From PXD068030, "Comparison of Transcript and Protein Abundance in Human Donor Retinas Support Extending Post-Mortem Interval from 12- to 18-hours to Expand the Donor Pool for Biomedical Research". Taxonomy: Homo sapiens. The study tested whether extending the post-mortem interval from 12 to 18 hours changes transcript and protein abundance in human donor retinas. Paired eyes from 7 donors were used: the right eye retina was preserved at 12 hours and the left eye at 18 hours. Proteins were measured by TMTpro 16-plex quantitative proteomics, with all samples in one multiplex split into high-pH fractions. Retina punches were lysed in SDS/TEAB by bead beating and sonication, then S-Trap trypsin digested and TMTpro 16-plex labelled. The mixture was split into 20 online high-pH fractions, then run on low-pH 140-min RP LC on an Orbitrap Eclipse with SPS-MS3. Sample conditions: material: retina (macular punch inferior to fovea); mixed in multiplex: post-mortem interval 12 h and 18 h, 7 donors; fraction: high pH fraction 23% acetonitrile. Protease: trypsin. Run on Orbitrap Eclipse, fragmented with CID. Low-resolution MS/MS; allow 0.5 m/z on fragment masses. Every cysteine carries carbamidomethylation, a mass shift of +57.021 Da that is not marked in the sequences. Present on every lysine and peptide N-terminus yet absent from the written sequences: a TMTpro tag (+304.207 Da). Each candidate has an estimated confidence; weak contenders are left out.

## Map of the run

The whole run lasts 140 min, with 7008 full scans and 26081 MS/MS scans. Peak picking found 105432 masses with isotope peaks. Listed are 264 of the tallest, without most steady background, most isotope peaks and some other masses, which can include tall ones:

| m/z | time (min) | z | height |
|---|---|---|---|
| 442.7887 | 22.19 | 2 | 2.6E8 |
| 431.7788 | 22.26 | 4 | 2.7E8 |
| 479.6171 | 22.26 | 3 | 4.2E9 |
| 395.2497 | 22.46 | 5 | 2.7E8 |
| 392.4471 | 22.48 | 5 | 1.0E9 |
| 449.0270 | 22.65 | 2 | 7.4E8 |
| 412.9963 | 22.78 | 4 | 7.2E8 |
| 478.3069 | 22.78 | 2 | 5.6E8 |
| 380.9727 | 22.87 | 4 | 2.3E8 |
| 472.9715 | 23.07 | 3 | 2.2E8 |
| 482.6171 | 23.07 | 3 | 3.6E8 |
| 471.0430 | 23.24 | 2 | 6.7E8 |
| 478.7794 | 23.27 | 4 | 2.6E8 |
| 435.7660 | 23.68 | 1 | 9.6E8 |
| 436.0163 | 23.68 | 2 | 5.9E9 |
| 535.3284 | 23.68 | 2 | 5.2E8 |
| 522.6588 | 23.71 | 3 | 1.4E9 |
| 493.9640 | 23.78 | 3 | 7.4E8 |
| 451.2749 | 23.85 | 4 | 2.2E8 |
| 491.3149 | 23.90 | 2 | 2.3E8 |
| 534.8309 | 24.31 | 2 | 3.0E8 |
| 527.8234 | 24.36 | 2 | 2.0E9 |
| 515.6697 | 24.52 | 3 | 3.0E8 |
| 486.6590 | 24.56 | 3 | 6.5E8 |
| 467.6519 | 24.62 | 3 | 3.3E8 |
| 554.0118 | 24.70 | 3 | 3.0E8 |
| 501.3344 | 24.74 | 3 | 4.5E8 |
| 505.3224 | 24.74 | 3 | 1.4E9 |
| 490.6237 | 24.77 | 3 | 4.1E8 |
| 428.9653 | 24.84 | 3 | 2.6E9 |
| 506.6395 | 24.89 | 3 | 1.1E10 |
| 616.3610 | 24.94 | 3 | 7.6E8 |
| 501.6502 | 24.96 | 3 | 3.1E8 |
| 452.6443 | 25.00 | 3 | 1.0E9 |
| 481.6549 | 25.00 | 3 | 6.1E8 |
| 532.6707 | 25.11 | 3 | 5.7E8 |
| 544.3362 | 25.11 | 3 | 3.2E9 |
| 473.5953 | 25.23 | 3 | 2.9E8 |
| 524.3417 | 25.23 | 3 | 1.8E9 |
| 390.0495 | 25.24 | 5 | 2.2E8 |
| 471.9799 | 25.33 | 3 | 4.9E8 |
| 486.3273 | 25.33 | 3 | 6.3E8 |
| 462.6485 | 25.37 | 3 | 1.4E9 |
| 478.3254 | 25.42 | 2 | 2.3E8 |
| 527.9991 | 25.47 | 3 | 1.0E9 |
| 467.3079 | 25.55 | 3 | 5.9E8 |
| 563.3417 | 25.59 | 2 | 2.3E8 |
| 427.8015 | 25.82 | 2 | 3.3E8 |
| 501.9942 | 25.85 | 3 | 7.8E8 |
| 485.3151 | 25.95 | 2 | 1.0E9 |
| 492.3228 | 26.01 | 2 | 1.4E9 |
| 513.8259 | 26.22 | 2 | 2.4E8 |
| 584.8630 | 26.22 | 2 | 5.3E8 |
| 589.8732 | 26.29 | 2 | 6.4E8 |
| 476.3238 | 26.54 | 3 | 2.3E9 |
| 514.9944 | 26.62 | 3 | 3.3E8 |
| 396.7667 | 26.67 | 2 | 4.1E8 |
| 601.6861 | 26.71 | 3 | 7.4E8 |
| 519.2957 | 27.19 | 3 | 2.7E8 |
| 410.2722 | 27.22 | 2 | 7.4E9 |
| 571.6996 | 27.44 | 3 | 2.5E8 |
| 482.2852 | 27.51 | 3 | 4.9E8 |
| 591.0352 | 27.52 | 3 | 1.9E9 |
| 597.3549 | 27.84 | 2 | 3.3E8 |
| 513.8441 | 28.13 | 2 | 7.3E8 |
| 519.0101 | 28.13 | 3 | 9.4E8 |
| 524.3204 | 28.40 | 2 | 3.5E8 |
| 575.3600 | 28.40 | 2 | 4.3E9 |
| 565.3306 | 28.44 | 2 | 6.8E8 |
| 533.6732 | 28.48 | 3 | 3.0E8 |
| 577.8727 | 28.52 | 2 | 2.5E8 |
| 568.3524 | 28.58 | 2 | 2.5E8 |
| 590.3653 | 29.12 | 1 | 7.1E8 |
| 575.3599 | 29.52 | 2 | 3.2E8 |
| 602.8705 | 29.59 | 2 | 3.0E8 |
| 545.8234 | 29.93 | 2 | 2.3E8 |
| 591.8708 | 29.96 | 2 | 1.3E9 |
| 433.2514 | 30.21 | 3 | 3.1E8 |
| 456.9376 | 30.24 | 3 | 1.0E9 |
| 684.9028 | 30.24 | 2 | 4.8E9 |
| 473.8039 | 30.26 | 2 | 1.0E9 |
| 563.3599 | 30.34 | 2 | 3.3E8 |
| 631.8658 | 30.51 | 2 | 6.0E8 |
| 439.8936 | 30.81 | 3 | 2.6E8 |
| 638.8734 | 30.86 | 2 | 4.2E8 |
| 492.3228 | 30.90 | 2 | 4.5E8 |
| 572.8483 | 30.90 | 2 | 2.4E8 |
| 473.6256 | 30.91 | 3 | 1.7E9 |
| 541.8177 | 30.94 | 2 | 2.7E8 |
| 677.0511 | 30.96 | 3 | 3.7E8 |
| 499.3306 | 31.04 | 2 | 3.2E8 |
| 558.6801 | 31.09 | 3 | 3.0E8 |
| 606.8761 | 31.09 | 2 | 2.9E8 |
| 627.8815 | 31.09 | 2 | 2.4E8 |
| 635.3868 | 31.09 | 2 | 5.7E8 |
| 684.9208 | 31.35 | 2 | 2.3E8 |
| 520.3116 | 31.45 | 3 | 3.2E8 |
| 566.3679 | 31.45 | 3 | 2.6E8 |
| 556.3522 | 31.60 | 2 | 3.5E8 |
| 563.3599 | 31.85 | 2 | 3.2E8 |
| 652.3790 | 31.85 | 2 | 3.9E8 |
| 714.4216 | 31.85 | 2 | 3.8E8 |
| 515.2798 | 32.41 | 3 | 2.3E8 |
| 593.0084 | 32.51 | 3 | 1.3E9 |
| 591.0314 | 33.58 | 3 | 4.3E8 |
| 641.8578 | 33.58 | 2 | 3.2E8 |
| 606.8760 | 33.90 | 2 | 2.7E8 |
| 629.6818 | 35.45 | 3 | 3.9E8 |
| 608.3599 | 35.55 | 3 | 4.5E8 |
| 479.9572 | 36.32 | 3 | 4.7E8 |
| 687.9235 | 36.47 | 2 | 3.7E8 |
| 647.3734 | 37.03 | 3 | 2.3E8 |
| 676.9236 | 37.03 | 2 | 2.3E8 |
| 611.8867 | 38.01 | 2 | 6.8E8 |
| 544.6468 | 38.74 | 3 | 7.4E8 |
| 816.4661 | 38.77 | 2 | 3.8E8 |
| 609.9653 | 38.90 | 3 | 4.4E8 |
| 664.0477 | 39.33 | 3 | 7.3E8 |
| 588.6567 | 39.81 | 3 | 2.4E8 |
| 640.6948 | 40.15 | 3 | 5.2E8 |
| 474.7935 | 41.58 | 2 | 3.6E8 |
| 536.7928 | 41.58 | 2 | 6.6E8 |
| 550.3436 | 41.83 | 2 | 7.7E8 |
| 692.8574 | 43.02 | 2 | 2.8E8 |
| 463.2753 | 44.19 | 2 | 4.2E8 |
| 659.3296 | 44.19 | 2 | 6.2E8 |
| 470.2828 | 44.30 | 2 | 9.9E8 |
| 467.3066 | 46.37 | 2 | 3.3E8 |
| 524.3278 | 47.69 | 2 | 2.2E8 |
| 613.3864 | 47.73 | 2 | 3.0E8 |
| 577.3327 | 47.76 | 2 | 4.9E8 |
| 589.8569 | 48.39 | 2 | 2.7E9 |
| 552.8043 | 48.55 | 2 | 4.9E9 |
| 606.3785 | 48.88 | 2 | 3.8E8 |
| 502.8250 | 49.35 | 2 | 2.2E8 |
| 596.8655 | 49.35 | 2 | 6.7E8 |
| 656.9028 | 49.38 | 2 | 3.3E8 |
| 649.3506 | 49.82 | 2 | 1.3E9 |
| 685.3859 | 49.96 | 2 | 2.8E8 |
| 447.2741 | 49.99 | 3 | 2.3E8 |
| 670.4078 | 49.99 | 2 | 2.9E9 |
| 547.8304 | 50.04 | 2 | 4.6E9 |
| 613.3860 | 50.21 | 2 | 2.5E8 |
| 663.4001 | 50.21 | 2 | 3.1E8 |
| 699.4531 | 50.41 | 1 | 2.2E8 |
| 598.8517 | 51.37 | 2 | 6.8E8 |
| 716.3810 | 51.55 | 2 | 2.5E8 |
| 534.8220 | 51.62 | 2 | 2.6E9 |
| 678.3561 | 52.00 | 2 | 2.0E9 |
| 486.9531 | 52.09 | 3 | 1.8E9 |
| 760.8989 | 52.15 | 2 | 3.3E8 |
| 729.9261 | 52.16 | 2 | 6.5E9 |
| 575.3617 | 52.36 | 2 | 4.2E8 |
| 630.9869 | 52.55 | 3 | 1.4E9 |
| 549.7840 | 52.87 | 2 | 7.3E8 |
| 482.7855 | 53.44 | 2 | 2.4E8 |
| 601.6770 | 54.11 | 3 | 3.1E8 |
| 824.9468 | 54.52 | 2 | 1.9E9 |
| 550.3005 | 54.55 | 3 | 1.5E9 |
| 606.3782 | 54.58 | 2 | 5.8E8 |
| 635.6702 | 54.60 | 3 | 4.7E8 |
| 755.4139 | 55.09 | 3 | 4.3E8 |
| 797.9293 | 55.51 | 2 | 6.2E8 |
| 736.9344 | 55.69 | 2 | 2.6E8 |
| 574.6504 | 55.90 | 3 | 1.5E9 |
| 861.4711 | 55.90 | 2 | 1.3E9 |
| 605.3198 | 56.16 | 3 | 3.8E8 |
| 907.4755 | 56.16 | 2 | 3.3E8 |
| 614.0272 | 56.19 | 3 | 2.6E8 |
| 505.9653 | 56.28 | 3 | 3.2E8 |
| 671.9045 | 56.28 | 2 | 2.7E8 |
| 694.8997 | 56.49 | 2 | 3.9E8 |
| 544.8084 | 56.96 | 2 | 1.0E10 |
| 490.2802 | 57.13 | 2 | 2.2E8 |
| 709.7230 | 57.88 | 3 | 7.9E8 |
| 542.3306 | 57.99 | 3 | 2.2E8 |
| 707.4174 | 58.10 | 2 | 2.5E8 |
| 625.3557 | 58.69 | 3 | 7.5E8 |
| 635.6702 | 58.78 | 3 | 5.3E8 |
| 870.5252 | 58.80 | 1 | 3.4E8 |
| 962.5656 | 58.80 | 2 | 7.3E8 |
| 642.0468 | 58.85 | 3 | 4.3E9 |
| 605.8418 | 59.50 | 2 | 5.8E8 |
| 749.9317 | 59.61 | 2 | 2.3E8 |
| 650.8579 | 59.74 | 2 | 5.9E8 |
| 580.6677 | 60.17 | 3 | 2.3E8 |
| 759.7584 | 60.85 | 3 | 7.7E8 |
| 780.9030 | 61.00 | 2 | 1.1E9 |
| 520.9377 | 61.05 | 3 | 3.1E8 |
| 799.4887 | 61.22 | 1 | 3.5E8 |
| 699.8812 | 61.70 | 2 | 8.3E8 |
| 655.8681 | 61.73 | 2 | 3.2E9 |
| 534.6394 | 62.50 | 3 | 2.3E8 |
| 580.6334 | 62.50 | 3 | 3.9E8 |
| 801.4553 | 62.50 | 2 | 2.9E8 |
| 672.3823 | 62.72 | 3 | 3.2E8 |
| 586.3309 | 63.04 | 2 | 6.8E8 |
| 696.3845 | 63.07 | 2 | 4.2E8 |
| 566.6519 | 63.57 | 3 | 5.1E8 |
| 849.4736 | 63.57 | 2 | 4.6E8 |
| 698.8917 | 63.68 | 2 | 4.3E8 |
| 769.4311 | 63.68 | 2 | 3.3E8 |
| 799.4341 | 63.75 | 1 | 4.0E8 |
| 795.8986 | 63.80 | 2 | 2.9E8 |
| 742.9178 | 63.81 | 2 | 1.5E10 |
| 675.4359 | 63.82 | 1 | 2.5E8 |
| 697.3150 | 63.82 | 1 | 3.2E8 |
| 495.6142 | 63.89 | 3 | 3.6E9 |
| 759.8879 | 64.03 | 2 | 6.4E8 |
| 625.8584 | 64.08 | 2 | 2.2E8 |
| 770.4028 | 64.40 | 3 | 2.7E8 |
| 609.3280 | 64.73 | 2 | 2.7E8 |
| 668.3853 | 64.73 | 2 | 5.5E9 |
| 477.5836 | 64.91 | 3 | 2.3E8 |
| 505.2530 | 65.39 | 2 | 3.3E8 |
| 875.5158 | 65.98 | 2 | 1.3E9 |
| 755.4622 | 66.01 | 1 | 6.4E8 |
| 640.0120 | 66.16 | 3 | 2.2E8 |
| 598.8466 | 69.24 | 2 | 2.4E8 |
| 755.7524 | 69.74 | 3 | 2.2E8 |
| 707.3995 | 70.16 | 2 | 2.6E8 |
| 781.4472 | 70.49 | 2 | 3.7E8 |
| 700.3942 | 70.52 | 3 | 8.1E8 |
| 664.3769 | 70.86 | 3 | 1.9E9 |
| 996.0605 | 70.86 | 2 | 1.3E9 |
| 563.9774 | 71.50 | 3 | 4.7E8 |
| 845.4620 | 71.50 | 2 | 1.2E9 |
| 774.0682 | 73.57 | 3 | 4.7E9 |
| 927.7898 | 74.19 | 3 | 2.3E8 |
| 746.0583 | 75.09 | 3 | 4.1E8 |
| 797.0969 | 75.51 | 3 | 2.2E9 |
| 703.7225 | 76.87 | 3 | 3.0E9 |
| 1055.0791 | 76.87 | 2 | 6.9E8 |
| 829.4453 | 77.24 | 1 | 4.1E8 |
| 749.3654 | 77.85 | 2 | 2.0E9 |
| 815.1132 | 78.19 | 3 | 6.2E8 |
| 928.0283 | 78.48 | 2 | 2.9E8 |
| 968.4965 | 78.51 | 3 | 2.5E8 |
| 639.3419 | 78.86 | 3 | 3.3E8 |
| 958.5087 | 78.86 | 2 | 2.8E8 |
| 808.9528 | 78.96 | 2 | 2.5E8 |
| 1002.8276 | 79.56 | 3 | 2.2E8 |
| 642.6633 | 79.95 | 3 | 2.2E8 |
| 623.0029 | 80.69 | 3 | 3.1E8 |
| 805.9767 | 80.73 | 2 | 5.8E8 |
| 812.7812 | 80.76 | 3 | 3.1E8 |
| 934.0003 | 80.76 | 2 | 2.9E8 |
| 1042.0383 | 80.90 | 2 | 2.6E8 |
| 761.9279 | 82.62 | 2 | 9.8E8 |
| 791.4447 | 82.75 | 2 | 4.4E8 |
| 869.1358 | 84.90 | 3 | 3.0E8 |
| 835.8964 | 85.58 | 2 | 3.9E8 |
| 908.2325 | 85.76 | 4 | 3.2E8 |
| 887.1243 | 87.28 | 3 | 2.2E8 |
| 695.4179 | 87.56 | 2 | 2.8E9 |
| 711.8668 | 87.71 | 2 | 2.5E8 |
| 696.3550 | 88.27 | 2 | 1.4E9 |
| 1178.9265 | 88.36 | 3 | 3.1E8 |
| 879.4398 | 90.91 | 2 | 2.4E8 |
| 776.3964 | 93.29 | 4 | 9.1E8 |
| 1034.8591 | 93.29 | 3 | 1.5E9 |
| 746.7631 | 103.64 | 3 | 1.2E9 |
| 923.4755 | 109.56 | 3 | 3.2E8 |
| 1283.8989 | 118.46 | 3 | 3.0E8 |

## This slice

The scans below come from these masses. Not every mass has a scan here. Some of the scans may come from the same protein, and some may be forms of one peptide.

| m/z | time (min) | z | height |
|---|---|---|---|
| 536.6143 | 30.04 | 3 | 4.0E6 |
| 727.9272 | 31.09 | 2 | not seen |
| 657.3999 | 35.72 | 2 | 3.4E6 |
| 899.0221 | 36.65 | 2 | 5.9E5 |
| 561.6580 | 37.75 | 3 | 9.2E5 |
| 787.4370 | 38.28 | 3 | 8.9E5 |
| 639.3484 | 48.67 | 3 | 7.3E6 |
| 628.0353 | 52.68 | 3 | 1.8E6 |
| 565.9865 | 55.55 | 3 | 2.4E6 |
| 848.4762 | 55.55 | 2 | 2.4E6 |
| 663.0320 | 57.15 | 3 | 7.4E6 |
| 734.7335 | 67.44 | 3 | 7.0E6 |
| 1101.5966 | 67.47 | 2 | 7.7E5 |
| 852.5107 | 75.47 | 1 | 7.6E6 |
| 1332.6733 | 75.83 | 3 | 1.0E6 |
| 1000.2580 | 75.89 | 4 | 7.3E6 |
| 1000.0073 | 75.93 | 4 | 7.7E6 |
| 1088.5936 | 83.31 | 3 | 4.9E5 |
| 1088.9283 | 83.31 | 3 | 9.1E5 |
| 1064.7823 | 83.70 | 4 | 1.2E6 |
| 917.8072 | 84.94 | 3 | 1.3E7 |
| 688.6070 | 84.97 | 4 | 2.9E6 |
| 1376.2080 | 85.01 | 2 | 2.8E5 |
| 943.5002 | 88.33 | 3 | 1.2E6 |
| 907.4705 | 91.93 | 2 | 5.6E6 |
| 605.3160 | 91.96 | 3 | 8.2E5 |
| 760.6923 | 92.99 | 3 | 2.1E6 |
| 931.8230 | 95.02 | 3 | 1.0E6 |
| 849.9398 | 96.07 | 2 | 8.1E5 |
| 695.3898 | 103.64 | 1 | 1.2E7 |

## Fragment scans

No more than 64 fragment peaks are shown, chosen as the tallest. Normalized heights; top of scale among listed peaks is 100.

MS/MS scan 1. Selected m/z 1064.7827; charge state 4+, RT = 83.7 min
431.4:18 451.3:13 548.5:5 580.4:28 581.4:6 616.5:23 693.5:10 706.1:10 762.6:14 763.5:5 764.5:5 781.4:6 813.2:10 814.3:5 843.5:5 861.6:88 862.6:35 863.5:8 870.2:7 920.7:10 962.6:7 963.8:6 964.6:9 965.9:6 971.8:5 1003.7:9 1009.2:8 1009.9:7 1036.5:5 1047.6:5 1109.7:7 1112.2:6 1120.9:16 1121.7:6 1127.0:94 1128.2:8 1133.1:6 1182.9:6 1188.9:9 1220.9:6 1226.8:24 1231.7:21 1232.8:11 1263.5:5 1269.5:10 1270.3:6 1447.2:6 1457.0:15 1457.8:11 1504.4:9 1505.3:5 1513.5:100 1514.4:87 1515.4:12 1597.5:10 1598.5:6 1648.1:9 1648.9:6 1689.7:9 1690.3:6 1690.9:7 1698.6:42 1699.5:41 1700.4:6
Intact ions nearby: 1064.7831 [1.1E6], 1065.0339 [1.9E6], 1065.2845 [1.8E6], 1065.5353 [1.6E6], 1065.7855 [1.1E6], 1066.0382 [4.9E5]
Match: GHDLSPLASDILTNTSGSM[+15.9949]DEGDDYLPATTPALEK 99%
Assigned peaks: y5^2 (431.4); y1 (451.3); b8^2 (548.5); y2 (580.4); y2 13C (581.4); y9^2 (616.5); y3 (693.5); b11^2 (706.1); b12^2 (762.6); y4 (764.5); b13^2 (813.2); y5-18 (843.5); y5 (861.6); y5 13C (862.6); b14^2 (870.2); b15^2 (920.7); y6 (962.6); b19^2 (1109.7); y9 (1231.7); y9 13C (1232.8); b25^2 (1457.0); b26-18^2 (1504.4); b26^2 (1513.5); b28^2 (1597.5); b29^2 (1648.1); b30^2 (1698.6)

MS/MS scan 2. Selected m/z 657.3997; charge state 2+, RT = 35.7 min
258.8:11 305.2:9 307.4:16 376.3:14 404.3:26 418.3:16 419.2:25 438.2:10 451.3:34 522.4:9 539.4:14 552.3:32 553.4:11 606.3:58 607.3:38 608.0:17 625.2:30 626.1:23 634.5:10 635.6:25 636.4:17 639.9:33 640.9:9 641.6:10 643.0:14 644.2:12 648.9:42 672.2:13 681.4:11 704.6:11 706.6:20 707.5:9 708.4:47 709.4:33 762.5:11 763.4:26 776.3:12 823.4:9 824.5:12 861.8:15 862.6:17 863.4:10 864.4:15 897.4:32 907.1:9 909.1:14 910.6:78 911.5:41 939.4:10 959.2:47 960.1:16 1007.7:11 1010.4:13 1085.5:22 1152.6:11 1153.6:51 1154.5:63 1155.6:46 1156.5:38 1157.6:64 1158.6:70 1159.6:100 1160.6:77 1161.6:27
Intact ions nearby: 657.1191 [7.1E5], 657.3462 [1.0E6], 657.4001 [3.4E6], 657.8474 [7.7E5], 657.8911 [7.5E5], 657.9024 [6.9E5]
Match: VSDGVTK 95%
Assigned peaks: a1 (376.3); b1 (404.3); y1 (451.3); y2 (552.3); y2 13C (553.4); b3 (606.3); precursor-18^2 (648.9); y4 (708.4); b5 (762.5); y5 (823.4); y6 (910.6); y6 13C (911.5)

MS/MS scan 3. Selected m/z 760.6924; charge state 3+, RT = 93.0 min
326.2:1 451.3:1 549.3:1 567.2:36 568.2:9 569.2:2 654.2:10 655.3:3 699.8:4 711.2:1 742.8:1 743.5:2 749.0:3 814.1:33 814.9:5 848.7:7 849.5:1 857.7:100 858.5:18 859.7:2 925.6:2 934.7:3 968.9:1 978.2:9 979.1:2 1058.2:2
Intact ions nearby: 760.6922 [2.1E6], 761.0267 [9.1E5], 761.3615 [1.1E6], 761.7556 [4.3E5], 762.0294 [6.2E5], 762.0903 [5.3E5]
Match: DQELYFFHELSPGSCF 90%
Assigned peaks: y5 (567.2); y5 13C (568.2); y6 (654.2); y6 13C (655.3); b10^2 (814.1); b11-18^2 (848.7); b11^2 (857.7); b13^2 (934.7); b14^2 (978.2); b15^2 (1058.2)

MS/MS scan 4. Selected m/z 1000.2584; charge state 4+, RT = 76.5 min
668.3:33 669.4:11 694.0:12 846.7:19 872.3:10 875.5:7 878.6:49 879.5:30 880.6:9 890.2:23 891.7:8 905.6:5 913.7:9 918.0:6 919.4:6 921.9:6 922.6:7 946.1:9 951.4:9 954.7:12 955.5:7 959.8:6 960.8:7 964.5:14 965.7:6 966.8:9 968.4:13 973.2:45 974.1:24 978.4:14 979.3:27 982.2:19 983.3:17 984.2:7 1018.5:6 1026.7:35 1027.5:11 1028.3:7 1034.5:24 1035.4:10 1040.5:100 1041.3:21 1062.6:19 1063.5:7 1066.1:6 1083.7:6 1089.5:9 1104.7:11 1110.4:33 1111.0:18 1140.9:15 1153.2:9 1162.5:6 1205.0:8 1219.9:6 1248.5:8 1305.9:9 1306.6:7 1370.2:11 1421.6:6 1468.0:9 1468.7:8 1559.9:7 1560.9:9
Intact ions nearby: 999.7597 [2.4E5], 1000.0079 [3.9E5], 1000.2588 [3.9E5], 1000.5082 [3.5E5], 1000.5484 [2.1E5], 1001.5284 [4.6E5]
Match: YTVPLPSPVQDSENLSGESGTFYEGTDDKVR at M+2 85%
Assigned peaks: b3 (668.3); b3 13C (669.4); y9^2 or b10^2 (694.0); y12^2 (846.7); b5 (878.6); b5 13C (879.5); y13^2 (890.2); y22^3 (913.7); y14^2 (954.7); b15^2 (973.2); y16^2 (1026.7); y26^3 (1040.5); b7 (1062.6); b7 13C (1063.5); b19^2 (1153.2); b22^2 or y21^2 (1305.9); y24^2 (1468.0); y26^2 (1559.9); a12 (1560.9)

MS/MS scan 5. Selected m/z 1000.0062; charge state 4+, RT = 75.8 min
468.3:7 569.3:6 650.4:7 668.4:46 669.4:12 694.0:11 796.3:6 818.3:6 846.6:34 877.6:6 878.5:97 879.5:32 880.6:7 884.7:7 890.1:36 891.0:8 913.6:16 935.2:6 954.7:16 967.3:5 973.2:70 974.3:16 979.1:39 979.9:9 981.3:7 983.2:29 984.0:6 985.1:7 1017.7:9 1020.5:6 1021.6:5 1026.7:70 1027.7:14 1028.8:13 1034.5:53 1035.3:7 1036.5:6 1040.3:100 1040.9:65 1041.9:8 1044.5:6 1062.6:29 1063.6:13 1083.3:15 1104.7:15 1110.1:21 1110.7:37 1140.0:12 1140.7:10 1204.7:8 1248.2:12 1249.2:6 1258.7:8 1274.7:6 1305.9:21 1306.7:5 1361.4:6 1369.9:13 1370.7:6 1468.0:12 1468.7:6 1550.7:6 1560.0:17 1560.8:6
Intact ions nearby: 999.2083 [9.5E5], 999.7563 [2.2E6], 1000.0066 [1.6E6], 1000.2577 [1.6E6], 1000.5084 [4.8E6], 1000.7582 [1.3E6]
Match: YTVPLPSPVQDSENLSGESGTFYEGTDDKVR at M+1 95%
Assigned peaks: b1 (468.3); b2 (569.3); b3-18 (650.4); b3 (668.4); b3 13C (669.4); y9^2 or b10^2 (694.0); y12^2 (846.6); b5 (878.5); b5 13C (879.5); y13^2 (890.1); y22^3 (913.6); y14^2 (954.7); b15^2 (973.2); y24^3 (979.1); y15^2 (983.2); y16-18^2 (1017.7); y6-17 (1020.5); y16^2 (1026.7); y26^3 (1040.3); b7 (1062.6); b7 13C (1063.6); y17^2 (1083.3); y18^2 (1140.0); y19^2 (1204.7); y20^2 (1248.2); b9 (1258.7); y21^2 or b22^2 (1305.9); y22^2 or b10-17 (1369.9); y24^2 (1468.0); y26-18^2 (1550.7); y26^2 (1560.0)

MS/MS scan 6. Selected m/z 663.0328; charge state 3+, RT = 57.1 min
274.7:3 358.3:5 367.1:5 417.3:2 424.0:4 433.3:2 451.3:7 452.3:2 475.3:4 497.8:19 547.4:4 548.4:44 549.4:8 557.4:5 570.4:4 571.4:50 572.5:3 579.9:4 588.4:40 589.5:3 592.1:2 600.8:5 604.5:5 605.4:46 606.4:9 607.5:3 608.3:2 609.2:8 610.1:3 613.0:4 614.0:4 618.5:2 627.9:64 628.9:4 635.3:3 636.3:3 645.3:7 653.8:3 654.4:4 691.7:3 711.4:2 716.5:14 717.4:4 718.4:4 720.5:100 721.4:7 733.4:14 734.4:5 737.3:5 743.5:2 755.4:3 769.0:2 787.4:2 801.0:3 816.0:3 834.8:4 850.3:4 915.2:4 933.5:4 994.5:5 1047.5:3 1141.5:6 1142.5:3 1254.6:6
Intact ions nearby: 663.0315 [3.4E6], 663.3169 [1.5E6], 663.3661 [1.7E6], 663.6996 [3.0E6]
Match: ADVQM[+15.9949]EFIQGPK 99%
Assigned peaks: y1 (451.3); y1 13C (452.3); b6^2 or y6^2 (497.8); y2 (548.4); y2 13C (549.4); b7^2 (571.4); y3-17 (588.4); y3-17 13C (589.5); y3 (605.4); y3 13C (606.4); b8^2 (627.9); y8^2 (635.3); y4-17 (716.5); y4-17 13C (717.4); b10^2 (720.5); y4 (733.4); y4 13C (734.4); b11^2 (769.0); b6 (994.5); b7 (1141.5); b7 13C (1142.5); b8 (1254.6)

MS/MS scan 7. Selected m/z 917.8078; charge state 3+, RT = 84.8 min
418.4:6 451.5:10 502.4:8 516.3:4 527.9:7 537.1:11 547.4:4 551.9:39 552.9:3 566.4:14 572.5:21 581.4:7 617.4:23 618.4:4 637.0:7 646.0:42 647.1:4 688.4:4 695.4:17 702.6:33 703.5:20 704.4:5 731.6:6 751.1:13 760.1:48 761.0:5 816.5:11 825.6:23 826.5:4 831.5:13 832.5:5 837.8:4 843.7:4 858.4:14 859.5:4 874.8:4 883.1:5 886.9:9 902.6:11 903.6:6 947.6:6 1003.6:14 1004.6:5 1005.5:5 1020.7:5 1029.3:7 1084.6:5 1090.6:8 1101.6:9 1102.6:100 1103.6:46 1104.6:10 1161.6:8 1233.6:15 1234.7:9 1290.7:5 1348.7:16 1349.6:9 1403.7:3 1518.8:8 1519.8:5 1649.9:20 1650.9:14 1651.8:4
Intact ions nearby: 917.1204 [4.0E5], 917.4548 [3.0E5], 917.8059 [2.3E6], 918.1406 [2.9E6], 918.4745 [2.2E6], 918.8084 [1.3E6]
Match: IEGVGAATSAELDMPFYEDK 99%
Assigned peaks: b1 (418.4); y1 (451.5); b2 (547.4); y6^2 (551.9); y2 (566.4); b10-18^2 (572.5); b10^2 (581.4); y7^2 (617.4); b11-18^2 (637.0); b11^2 (646.0); y3 (695.4); b12^2 (702.6); y9^2 (731.6); b13-18^2 (751.1); b13^2 (760.1); b14-18^2 (816.5); b14^2 (825.6); b6 (831.5); b6 13C (832.5); y4 (858.4); y4 13C (859.5); b7 (902.6); b7 13C (903.6); b16^2 (947.6); b8 (1003.6); b8 13C (1004.6); y5 (1005.5); b9 (1090.6); y6 (1102.6); y6 13C (1103.6); b10 (1161.6); y7 (1233.6); y7 13C (1234.7); b11 (1290.7); y8 (1348.7); y8 13C (1349.6); b12 (1403.7); b13 (1518.8); b13 13C (1519.8); b14 (1649.9); b14 13C (1650.9)

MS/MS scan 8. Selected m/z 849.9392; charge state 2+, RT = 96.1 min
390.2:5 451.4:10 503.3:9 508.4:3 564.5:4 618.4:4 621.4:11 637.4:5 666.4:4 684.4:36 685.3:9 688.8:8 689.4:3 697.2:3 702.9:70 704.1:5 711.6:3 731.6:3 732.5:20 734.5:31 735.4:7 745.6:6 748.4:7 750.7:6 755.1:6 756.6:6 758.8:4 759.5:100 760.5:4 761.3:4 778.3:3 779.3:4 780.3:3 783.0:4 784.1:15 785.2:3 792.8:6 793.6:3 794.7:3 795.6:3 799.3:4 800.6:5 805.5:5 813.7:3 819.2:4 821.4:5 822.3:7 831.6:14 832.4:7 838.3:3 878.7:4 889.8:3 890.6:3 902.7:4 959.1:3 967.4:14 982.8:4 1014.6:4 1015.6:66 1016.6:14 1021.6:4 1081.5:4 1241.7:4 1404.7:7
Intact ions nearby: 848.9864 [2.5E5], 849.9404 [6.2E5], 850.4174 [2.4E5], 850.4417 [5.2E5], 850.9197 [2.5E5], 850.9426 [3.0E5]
Match: AELNPWPEYIY 99%
Assigned peaks: b3 (618.4); y5-18 (666.4); y5 (684.4); y5 13C (685.3); b4 (732.5); y7 (967.4); b6 (1015.6); b6 13C (1016.6); y8 (1081.5); b8 (1241.7); b9 (1404.7)

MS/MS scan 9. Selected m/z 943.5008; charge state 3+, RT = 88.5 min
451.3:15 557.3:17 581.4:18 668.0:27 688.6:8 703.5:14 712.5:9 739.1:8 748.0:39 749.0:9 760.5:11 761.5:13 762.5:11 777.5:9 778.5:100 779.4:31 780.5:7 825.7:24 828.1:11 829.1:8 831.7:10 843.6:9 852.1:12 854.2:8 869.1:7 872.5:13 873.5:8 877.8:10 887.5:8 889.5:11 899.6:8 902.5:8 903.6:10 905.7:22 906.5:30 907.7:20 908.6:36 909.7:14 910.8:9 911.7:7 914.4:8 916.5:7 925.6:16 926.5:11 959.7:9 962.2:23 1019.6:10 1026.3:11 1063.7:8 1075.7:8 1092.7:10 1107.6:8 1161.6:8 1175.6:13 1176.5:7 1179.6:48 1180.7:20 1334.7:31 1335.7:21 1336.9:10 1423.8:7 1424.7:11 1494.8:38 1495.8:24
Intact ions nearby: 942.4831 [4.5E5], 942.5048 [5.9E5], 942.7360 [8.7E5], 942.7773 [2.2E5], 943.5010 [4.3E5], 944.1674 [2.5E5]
Match: N[+0.9840]EIVTETSPFAPAFLQPDDK 75%
Assigned peaks: y1 (451.3); y9^2 (668.0); y10^2 or b10-18^2 (703.5); b10^2 (712.5); b11-18^2 (739.1); b11^2 (748.0); b4 (761.5); y4 (778.5); y4 13C (779.4); y12^2 (825.7); y13^2 (869.1); y5-17 (889.5); b14^2 (905.7); y5 (906.5); y5 13C (907.7); b15^2 (962.2); y6 (1019.6); b8-18 (1161.6); b8 (1179.6); b8 13C (1180.7); y9 (1334.7); y9 13C (1335.7); b10 (1423.8); b11 (1494.8); b11 13C (1495.8)

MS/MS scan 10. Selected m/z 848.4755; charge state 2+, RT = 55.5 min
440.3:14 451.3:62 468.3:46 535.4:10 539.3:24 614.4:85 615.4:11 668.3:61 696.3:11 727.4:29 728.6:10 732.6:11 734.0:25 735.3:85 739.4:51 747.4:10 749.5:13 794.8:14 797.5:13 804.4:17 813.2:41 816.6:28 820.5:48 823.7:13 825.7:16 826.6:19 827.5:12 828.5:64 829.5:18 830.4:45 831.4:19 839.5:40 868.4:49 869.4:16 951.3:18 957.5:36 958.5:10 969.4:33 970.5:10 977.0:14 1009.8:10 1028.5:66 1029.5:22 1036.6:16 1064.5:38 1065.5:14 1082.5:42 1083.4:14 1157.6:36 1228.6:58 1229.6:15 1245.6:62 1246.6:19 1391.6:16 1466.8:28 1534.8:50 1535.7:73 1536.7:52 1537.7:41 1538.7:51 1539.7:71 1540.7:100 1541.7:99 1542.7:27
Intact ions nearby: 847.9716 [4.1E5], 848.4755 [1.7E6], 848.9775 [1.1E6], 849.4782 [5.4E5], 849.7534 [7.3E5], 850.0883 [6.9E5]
Match: YAEAETLYK 99%
Assigned peaks: a1 (440.3); y1 (451.3); b1 (468.3); b2 (539.3); y2 (614.4); y2 13C (615.4); b3 (668.3); y3 (727.4); y3 13C (728.6); b4 (739.4); y4 (828.5); y4 13C (829.5); precursor-18^2 (839.5); b5 (868.4); b5 13C (869.4); y5 (957.5); y5 13C (958.5); b6 (969.4); b6 13C (970.5); y6 (1028.5); y6 13C (1029.5); b7 (1082.5); b7 13C (1083.4); y7 (1157.6); y8 (1228.6); y8 13C (1229.6); b8 (1245.6); b8 13C (1246.6)

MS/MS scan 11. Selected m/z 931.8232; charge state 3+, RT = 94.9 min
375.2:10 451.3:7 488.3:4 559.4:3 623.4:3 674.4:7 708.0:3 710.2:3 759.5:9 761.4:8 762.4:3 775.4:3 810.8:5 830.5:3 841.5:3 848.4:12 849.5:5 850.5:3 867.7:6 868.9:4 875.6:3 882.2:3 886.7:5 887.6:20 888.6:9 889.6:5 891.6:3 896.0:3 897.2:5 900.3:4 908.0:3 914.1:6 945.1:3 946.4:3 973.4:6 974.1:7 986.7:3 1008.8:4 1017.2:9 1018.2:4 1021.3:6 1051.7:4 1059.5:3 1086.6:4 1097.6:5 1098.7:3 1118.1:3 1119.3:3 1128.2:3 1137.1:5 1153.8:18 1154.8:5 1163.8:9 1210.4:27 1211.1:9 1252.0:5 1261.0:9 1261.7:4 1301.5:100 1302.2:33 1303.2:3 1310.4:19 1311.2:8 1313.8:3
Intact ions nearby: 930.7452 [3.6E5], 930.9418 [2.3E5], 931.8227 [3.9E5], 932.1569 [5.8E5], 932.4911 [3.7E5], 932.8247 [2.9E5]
Match: LDIIQPLSETCEEISSDALTVR 90%
Assigned peaks: y3 (375.2); y4 (488.3); y5 (559.4); y6 (674.4); b4 (759.5); y7 (761.4); y7 13C (762.4); y8-18 (830.5); y8 (848.4); y8 13C (849.5); b5 (887.6); b5 13C (888.6); b15^2 (1017.2); b7 (1097.6); b7 13C (1098.7); b17^2 (1118.1); b18^2 (1153.8); b19^2 (1210.4); b20^2 (1261.0); b21-18^2 (1301.5); b21^2 (1310.4); b9 (1313.8)

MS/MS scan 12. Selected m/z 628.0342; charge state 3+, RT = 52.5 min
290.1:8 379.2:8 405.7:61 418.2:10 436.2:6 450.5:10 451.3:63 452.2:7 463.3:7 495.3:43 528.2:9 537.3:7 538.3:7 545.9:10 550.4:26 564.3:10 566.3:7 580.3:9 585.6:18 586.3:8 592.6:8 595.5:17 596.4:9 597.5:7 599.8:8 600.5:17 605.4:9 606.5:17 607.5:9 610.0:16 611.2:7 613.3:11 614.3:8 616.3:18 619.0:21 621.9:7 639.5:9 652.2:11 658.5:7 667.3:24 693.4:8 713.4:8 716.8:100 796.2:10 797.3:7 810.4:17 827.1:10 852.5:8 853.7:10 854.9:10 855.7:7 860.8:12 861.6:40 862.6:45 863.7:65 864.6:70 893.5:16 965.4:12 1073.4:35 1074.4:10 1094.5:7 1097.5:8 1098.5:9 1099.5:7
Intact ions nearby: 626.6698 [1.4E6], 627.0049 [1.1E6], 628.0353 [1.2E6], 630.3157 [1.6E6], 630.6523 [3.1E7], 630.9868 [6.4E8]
Match: ANDRLDTVLEK 95%
Assigned peaks: y1 (451.3); y1 13C (452.2); b6^2 (495.3); b7^2 (545.9); y2 (580.3); b8^2 (595.5); b3 (605.4); y8^2 (639.5); b9^2 (652.2); y3 (693.4); b10^2 (716.8); y5 (893.5)

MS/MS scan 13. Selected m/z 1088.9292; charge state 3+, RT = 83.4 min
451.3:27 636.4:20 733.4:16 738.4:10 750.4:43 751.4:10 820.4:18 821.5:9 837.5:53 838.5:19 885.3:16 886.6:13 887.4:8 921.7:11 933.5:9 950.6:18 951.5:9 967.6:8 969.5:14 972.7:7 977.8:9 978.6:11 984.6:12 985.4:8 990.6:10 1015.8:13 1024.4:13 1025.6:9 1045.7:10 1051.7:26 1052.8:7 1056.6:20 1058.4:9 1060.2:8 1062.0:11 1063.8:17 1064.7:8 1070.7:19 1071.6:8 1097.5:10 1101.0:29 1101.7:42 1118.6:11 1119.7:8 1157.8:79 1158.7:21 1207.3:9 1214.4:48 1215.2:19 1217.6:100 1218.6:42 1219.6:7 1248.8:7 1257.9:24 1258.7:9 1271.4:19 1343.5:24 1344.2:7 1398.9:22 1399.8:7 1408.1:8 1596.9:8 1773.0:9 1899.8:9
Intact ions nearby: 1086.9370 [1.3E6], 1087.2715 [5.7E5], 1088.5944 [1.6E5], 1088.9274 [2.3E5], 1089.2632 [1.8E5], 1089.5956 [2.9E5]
Match: AQQETQQVPTEEVSLEVLLSNGQK at M+1 90%
Assigned peaks: y1 (451.3); y3 (636.4); y4-17 or a4 (733.4); y4 (750.4); y4 13C (751.4); y5-17 (820.4); y5-17 13C (821.5); y5 or b12^2 (837.5); b14-18^2 (921.7); y6-17 (933.5); y6 (950.6); y6 13C (951.5); b6-18 (972.7); b6 (990.6); y16^2 (1024.4); y7-18 (1045.7); b16^2 (1051.7); b17^2 (1101.0); b7 (1118.6); b7 13C (1119.7); b18^2 (1157.8); b19^2 (1214.4); b8 (1217.6); b8 13C (1218.6); b20-18^2 (1248.8); b20^2 (1257.9); b22^2 (1343.5); b13 (1773.0)

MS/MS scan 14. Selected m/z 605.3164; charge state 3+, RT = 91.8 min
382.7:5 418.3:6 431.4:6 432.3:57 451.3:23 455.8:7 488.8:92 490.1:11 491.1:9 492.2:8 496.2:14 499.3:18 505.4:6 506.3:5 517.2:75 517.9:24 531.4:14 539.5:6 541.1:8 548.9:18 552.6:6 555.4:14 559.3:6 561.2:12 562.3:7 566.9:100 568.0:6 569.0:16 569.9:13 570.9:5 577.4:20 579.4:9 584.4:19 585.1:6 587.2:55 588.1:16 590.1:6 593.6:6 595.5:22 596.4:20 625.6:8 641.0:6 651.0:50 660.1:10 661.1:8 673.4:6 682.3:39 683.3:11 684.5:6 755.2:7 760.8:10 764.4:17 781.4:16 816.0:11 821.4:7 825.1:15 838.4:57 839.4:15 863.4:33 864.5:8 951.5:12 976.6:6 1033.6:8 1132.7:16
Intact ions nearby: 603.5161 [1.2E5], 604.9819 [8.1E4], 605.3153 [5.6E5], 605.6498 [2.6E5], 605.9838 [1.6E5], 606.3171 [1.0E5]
Match: LGCEVLGVSVDSQF 99%
Assigned peaks: b1 (418.3); b5^2 (432.3); b6^2 (488.8); y4 (496.2); b7^2 (517.2); b8^2 (566.9); y5-18 (577.4); b10-18^2 (651.0); b10^2 (660.1); y6 (682.3); y6 13C (683.3); b12^2 (760.8); b4 (764.4); y7 (781.4); b13-18^2 (816.0); b13^2 (825.1); y8 (838.4); y8 13C (839.4); b5 (863.4); b5 13C (864.5); y9 (951.5); b6 (976.6); b7 (1033.6); b8 (1132.7)

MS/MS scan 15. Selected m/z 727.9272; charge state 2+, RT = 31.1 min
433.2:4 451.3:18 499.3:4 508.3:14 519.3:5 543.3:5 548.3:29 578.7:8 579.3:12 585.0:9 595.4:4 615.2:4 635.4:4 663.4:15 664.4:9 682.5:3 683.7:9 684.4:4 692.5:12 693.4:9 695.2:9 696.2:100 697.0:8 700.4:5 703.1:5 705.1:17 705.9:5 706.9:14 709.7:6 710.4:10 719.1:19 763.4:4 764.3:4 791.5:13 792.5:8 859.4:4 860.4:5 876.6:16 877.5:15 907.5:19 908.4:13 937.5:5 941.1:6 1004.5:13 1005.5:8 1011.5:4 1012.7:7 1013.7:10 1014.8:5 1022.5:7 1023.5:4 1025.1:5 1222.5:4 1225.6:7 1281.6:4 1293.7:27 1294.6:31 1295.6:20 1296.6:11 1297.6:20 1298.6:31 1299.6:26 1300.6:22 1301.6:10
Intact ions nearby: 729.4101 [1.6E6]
Match: QDSQLQK 98%
Assigned peaks: b1 (433.2); y1 (451.3); b2 (548.3); y2 (579.3); b3 (635.4); y3 (692.5); precursor-18^2 (719.1); b4 (763.4); b5-17 (859.4); y5 (907.5); y5 13C (908.4); b6 (1004.5); y6 (1022.5); y6 13C (1023.5)

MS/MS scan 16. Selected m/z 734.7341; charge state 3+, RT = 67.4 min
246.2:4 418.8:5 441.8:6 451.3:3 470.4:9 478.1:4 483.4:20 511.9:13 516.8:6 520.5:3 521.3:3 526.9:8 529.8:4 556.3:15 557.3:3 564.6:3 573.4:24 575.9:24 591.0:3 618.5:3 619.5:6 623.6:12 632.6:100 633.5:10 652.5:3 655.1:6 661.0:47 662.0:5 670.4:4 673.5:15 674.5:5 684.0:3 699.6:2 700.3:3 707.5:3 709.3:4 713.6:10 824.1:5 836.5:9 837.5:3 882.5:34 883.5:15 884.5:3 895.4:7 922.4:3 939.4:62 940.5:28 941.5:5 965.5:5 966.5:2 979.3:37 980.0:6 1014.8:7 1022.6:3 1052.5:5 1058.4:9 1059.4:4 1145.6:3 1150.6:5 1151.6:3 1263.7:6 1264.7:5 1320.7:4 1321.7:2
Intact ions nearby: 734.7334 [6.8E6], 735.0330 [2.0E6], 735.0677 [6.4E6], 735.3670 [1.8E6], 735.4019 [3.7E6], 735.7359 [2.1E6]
Match: ALAIYEGQLGPDNPNVAR 99%
Assigned peaks: y2 (246.2); y8^2 (441.8); y9^2 (470.4); b6^2 (483.4); b7^2 (511.9); y10^2 (526.9); y5 (556.3); y5 13C (557.3); b8^2 (575.9); y11^2 (591.0); y12^2 (619.5); b9-18^2 (623.6); b9^2 (632.6); b10^2 (661.0); y6 (670.4); b4 (673.5); b4 13C (674.5); y13^2 (684.0); b13^2 (824.1); b5 (836.5); b5 13C (837.5); y8 (882.5); y8 13C (883.5); y9-17 (922.4); y9 (939.4); y9 13C (940.5); b6 (965.5); b6 13C (966.5); b16^2 (979.3); b7 (1022.6); y10 (1052.5); b8 (1150.6); b8 13C (1151.6); b9 (1263.7); b9 13C (1264.7); b10 (1320.7); b10 13C (1321.7)

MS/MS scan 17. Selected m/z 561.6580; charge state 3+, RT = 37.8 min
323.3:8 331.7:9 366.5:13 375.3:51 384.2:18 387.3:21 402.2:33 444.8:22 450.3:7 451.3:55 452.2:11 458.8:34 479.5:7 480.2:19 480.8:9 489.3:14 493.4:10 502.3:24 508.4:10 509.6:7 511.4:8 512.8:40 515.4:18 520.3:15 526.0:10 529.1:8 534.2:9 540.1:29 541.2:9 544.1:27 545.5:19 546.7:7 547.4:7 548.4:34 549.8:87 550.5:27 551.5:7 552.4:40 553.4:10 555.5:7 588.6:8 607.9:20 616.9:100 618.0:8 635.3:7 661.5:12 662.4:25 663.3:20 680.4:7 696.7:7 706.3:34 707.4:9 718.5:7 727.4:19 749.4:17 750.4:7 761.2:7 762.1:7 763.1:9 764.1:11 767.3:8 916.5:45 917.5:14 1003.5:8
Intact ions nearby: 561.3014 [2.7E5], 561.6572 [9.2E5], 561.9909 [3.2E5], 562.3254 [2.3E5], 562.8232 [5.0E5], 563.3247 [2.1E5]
Match: QGTDPISQTK 99%
Assigned peaks: y4^2 (384.2); b5^2 (402.2); y1 (451.3); y1 13C (452.2); b6^2 (458.8); y6^2 (489.3); b7-18^2 (493.4); b7^2 (502.3); y2 (552.4); y2 13C (553.4); b9-18^2 (607.9); b9^2 (616.9); y3-18 (662.4); y3 (680.4); b4 (706.3); b4 13C (707.4); y4-18 (749.4); y4 (767.3); b6 (916.5); b6 13C (917.5); b7 (1003.5)

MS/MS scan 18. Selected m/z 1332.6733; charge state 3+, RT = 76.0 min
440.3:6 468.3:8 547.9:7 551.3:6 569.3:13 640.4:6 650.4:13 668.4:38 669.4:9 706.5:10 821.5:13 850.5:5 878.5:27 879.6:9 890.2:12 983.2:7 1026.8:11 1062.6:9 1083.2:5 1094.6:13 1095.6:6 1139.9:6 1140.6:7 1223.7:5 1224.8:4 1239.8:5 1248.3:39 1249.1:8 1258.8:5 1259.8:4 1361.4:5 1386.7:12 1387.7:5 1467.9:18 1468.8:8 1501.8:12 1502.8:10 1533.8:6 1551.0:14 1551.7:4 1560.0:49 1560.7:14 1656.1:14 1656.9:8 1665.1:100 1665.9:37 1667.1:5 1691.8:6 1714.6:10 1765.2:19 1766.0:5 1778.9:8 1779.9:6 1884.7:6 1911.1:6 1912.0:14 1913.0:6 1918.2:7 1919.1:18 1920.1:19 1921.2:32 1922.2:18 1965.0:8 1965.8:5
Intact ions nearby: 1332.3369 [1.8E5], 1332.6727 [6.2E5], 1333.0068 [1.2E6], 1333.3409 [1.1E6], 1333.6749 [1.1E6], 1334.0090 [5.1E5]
Match: YTVPLPSPVQDSENLSGESGTFYEGTDDKVR 99%
Assigned peaks: a1 (440.3); b1 (468.3); y7^2 (547.9); b2-18 (551.3); b2 (569.3); a3 (640.4); b3-18 (650.4); b3 (668.4); b3 13C (669.4); y3 (706.5); y4 (821.5); a5 (850.5); b5 (878.5); b5 13C (879.6); y13^2 (890.2); y15^2 (983.2); y16^2 (1026.8); b7 (1062.6); y17^2 (1083.2); y7 (1094.6); y7 13C (1095.6); y8 (1223.7); y8 13C (1224.8); y20^2 (1248.3); b9 (1258.8); b9 13C (1259.8); y9 (1386.7); y9 13C (1387.7); y24^2 (1467.9); b11 (1501.8); b11 13C (1502.8); y10 (1533.8); y26-18^2 (1551.0); y26^2 (1560.0); y28^2 (1665.1); y12 (1691.8); y29^2 (1714.6); y30^2 (1765.2); y13 (1778.9); y13 13C (1779.9); y15 (1965.0); y15 13C (1965.8)

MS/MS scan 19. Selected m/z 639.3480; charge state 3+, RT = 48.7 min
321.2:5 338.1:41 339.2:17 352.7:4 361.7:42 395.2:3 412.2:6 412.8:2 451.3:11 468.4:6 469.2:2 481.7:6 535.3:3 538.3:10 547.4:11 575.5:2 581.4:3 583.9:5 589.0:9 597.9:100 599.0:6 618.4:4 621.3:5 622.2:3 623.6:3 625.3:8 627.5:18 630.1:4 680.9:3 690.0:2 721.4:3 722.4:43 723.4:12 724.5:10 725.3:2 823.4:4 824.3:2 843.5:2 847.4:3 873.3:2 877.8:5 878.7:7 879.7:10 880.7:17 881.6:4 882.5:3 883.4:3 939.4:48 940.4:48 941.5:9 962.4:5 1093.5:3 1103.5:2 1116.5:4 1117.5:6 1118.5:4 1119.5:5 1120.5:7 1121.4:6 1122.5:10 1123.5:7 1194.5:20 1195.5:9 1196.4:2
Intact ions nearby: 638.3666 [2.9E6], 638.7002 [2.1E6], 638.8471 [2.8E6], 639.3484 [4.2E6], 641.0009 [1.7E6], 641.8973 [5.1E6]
Match: LEATQDMTPSSK 99%
Assigned peaks: y4^2 (361.7); y5^2 (412.2); y1 (451.3); b6^2 (481.7); y7^2 (535.3); y2 (538.3); b2 or b7^2 (547.4); b8-18^2 (589.0); b8^2 (597.9); b3 (618.4); y3 (625.3); b10^2 (690.0); y4 (722.4); y4 13C (723.4); y5 (823.4); y5 13C (824.3); b5 (847.4); b6 (962.4); b7 (1093.5); b8 (1194.5); b8 13C (1195.5)

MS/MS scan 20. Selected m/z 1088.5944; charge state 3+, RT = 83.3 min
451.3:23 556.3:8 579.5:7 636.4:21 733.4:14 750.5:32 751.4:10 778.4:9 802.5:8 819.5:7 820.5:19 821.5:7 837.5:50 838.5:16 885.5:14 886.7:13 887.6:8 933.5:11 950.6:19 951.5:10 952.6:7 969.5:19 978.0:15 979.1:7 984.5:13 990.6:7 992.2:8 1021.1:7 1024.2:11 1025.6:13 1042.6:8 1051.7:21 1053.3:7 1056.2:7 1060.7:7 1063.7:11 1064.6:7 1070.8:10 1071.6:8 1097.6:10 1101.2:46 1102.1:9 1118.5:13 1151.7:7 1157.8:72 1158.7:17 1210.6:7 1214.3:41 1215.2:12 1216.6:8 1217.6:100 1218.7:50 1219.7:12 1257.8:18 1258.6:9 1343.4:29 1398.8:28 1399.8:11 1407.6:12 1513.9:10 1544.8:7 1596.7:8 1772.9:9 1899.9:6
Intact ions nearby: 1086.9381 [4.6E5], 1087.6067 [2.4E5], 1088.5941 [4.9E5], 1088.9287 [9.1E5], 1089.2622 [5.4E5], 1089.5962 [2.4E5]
Match: AQQETQQVPTEEVSLEVLLSNGQK 99%
Assigned peaks: y1 (451.3); y2 (579.5); y3 (636.4); y4-17 or a4 (733.4); y4 (750.5); y4 13C (751.4); y5-18 (819.5); y5-17 (820.5); y5-17 13C (821.5); y5 (837.5); y5 13C (838.5); y6-17 (933.5); y6 (950.6); y6 13C (951.5); b15-18^2 (978.0); b6 (990.6); y16^2 (1024.2); b16-18^2 (1042.6); b16^2 (1051.7); y7 (1063.7); b17^2 (1101.2); b7 (1118.5); b18^2 (1157.8); b19^2 (1214.3); b8 (1217.6); b8 13C (1218.7); b20^2 (1257.8); b22^2 (1343.4); b23^2 (1407.6); b11 (1544.8); b13 (1772.9)

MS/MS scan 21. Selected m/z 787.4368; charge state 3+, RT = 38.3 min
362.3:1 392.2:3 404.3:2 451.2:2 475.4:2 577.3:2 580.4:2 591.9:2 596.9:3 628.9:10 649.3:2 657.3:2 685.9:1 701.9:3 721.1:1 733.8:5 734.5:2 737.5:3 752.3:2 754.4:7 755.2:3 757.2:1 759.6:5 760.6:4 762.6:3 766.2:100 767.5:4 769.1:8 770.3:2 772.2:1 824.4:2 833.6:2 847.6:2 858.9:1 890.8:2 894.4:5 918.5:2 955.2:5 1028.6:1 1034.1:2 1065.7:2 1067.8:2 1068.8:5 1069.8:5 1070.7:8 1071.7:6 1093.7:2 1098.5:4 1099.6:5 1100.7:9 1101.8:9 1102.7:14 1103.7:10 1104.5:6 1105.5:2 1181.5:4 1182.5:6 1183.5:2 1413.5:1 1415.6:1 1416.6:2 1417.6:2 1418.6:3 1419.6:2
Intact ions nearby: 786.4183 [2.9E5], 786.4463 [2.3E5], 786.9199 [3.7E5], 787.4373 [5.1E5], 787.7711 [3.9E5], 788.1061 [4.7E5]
Match: M[+15.9949]GGEEKPIGAGEEK 99%
Assigned peaks: y1 (451.2); b6^2 (628.9); b8^2 (733.8); b9^2 (762.6); y4 (766.2); y9^2 (769.1); b5 (824.4); y6 (894.4); y13^2 (955.2)

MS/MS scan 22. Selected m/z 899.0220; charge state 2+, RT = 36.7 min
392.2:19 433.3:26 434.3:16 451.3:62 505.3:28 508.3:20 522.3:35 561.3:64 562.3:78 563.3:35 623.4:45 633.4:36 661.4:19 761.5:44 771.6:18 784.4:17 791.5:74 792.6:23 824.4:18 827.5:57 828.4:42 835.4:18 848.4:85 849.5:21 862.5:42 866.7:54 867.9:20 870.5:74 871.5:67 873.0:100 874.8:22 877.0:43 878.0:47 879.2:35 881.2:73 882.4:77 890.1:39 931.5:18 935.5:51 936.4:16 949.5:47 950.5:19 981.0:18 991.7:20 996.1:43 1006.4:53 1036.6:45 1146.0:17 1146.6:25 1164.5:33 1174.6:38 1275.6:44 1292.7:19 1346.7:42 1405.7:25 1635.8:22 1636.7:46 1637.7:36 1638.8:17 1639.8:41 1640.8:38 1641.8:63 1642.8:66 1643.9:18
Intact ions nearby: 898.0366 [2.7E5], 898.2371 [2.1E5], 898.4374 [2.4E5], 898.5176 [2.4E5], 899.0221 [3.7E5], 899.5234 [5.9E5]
Match: SLQQTSGPATAK 99%
Assigned peaks: b1 (392.2); y1-18 (433.3); y1 (451.3); b2 (505.3); y2 (522.3); y3 (623.4); b3 (633.4); b4 (761.5); y5 (791.5); y5 13C (792.6); y6 (848.4); y6 13C (849.5); b5 (862.5); precursor-18^2 (890.1); b6-18 (931.5); y7 (935.5); y7 13C (936.4); b6 (949.5); b6 13C (950.5); b7 (1006.4); y8 (1036.6); y9-18 or a9 (1146.6); y9 (1164.5); b9 (1174.6); b10 (1275.6); y10 (1292.7); b11 (1346.7); y11 (1405.7)

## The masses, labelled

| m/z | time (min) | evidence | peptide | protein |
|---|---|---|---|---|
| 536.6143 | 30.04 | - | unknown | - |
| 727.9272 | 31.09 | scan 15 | QDSQLQK | AZGP1 |
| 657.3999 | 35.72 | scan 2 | VSDGVTK | MAP2 |
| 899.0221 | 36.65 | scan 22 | SLQQTSGPATAK | MAP2 |
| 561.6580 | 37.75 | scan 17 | QGTDPISQTK | KLC4 |
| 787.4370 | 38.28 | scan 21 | M[+15.9949]GGEEKPIGAGEEK | TARS1 |
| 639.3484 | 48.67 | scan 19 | LEATQDMTPSSK | MAP2 |
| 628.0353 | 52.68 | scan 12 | ANDRLDTVLEK | MAP2 |
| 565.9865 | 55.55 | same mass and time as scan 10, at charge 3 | YAEAETLYK | KLC4 |
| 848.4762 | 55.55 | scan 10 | YAEAETLYK | KLC4 |
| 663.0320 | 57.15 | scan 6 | ADVQM[+15.9949]EFIQGPK | MAP2 |
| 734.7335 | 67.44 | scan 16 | ALAIYEGQLGPDNPNVAR | KLC4 |
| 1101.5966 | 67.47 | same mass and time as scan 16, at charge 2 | ALAIYEGQLGPDNPNVAR | KLC4 |
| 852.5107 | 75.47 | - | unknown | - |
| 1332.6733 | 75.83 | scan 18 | YTVPLPSPVQDSENLSGESGTFYEGTDDKVR | MAP2 |
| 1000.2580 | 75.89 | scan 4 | YTVPLPSPVQDSENLSGESGTFYEGTDDKVR at M+2 | MAP2 |
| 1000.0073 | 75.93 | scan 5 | YTVPLPSPVQDSENLSGESGTFYEGTDDKVR at M+1 | MAP2 |
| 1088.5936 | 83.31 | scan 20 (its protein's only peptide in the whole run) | AQQETQQVPTEEVSLEVLLSNGQK | SNX17 (rests on one peptide) |
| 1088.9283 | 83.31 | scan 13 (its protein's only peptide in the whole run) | AQQETQQVPTEEVSLEVLLSNGQK at M+1 | SNX17 (rests on one peptide) |
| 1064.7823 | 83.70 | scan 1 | GHDLSPLASDILTNTSGSM[+15.9949]DEGDDYLPATTPALEK | MAP2 |
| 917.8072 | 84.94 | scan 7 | IEGVGAATSAELDMPFYEDK | MAP2 |
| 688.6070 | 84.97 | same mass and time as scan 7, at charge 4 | IEGVGAATSAELDMPFYEDK | MAP2 |
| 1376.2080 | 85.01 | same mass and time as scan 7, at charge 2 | IEGVGAATSAELDMPFYEDK | MAP2 |
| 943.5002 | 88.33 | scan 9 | N[+0.9840]EIVTETSPFAPAFLQPDDK (uncertain) | MAP2, if the peptide is right |
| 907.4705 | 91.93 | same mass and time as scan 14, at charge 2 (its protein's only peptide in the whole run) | LGCEVLGVSVDSQF | PRDX2 (rests on one peptide) |
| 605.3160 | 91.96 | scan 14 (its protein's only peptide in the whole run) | LGCEVLGVSVDSQF | PRDX2 (rests on one peptide) |
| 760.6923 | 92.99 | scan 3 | DQELYFFHELSPGSCF | TARS1 |
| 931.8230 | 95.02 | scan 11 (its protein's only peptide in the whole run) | LDIIQPLSETCEEISSDALTVR | VPS41 (rests on one peptide) |
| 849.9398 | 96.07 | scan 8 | AELNPWPEYIY | TARS1 |
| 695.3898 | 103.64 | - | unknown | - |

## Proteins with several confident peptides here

- Scans 1, 2, 4, 5, 6, 7, 12, 18, 19 and 22: 8 peptides of Microtubule-associated protein 2 (MAP2, P11137). These scans cover residues 352-363, 547-566, 721-755, 875-905, 956-966, 1072-1083, 1190-1201 and 1527-1533 of its 1827 residues. Scan 9 may belong here too.
- Scans 3, 8 and 21: 3 peptides of Threonine--tRNA ligase 1, cytoplasmic (TARS1, P26639). These scans cover residues 13-26, 45-55 and 329-344 of its 723 residues.
- Scans 10, 16 and 17: 3 peptides of Kinesin light chain 4 (KLC4, Q9NSK0). These scans cover residues 363-380, 395-403 and 496-505 of its 619 residues.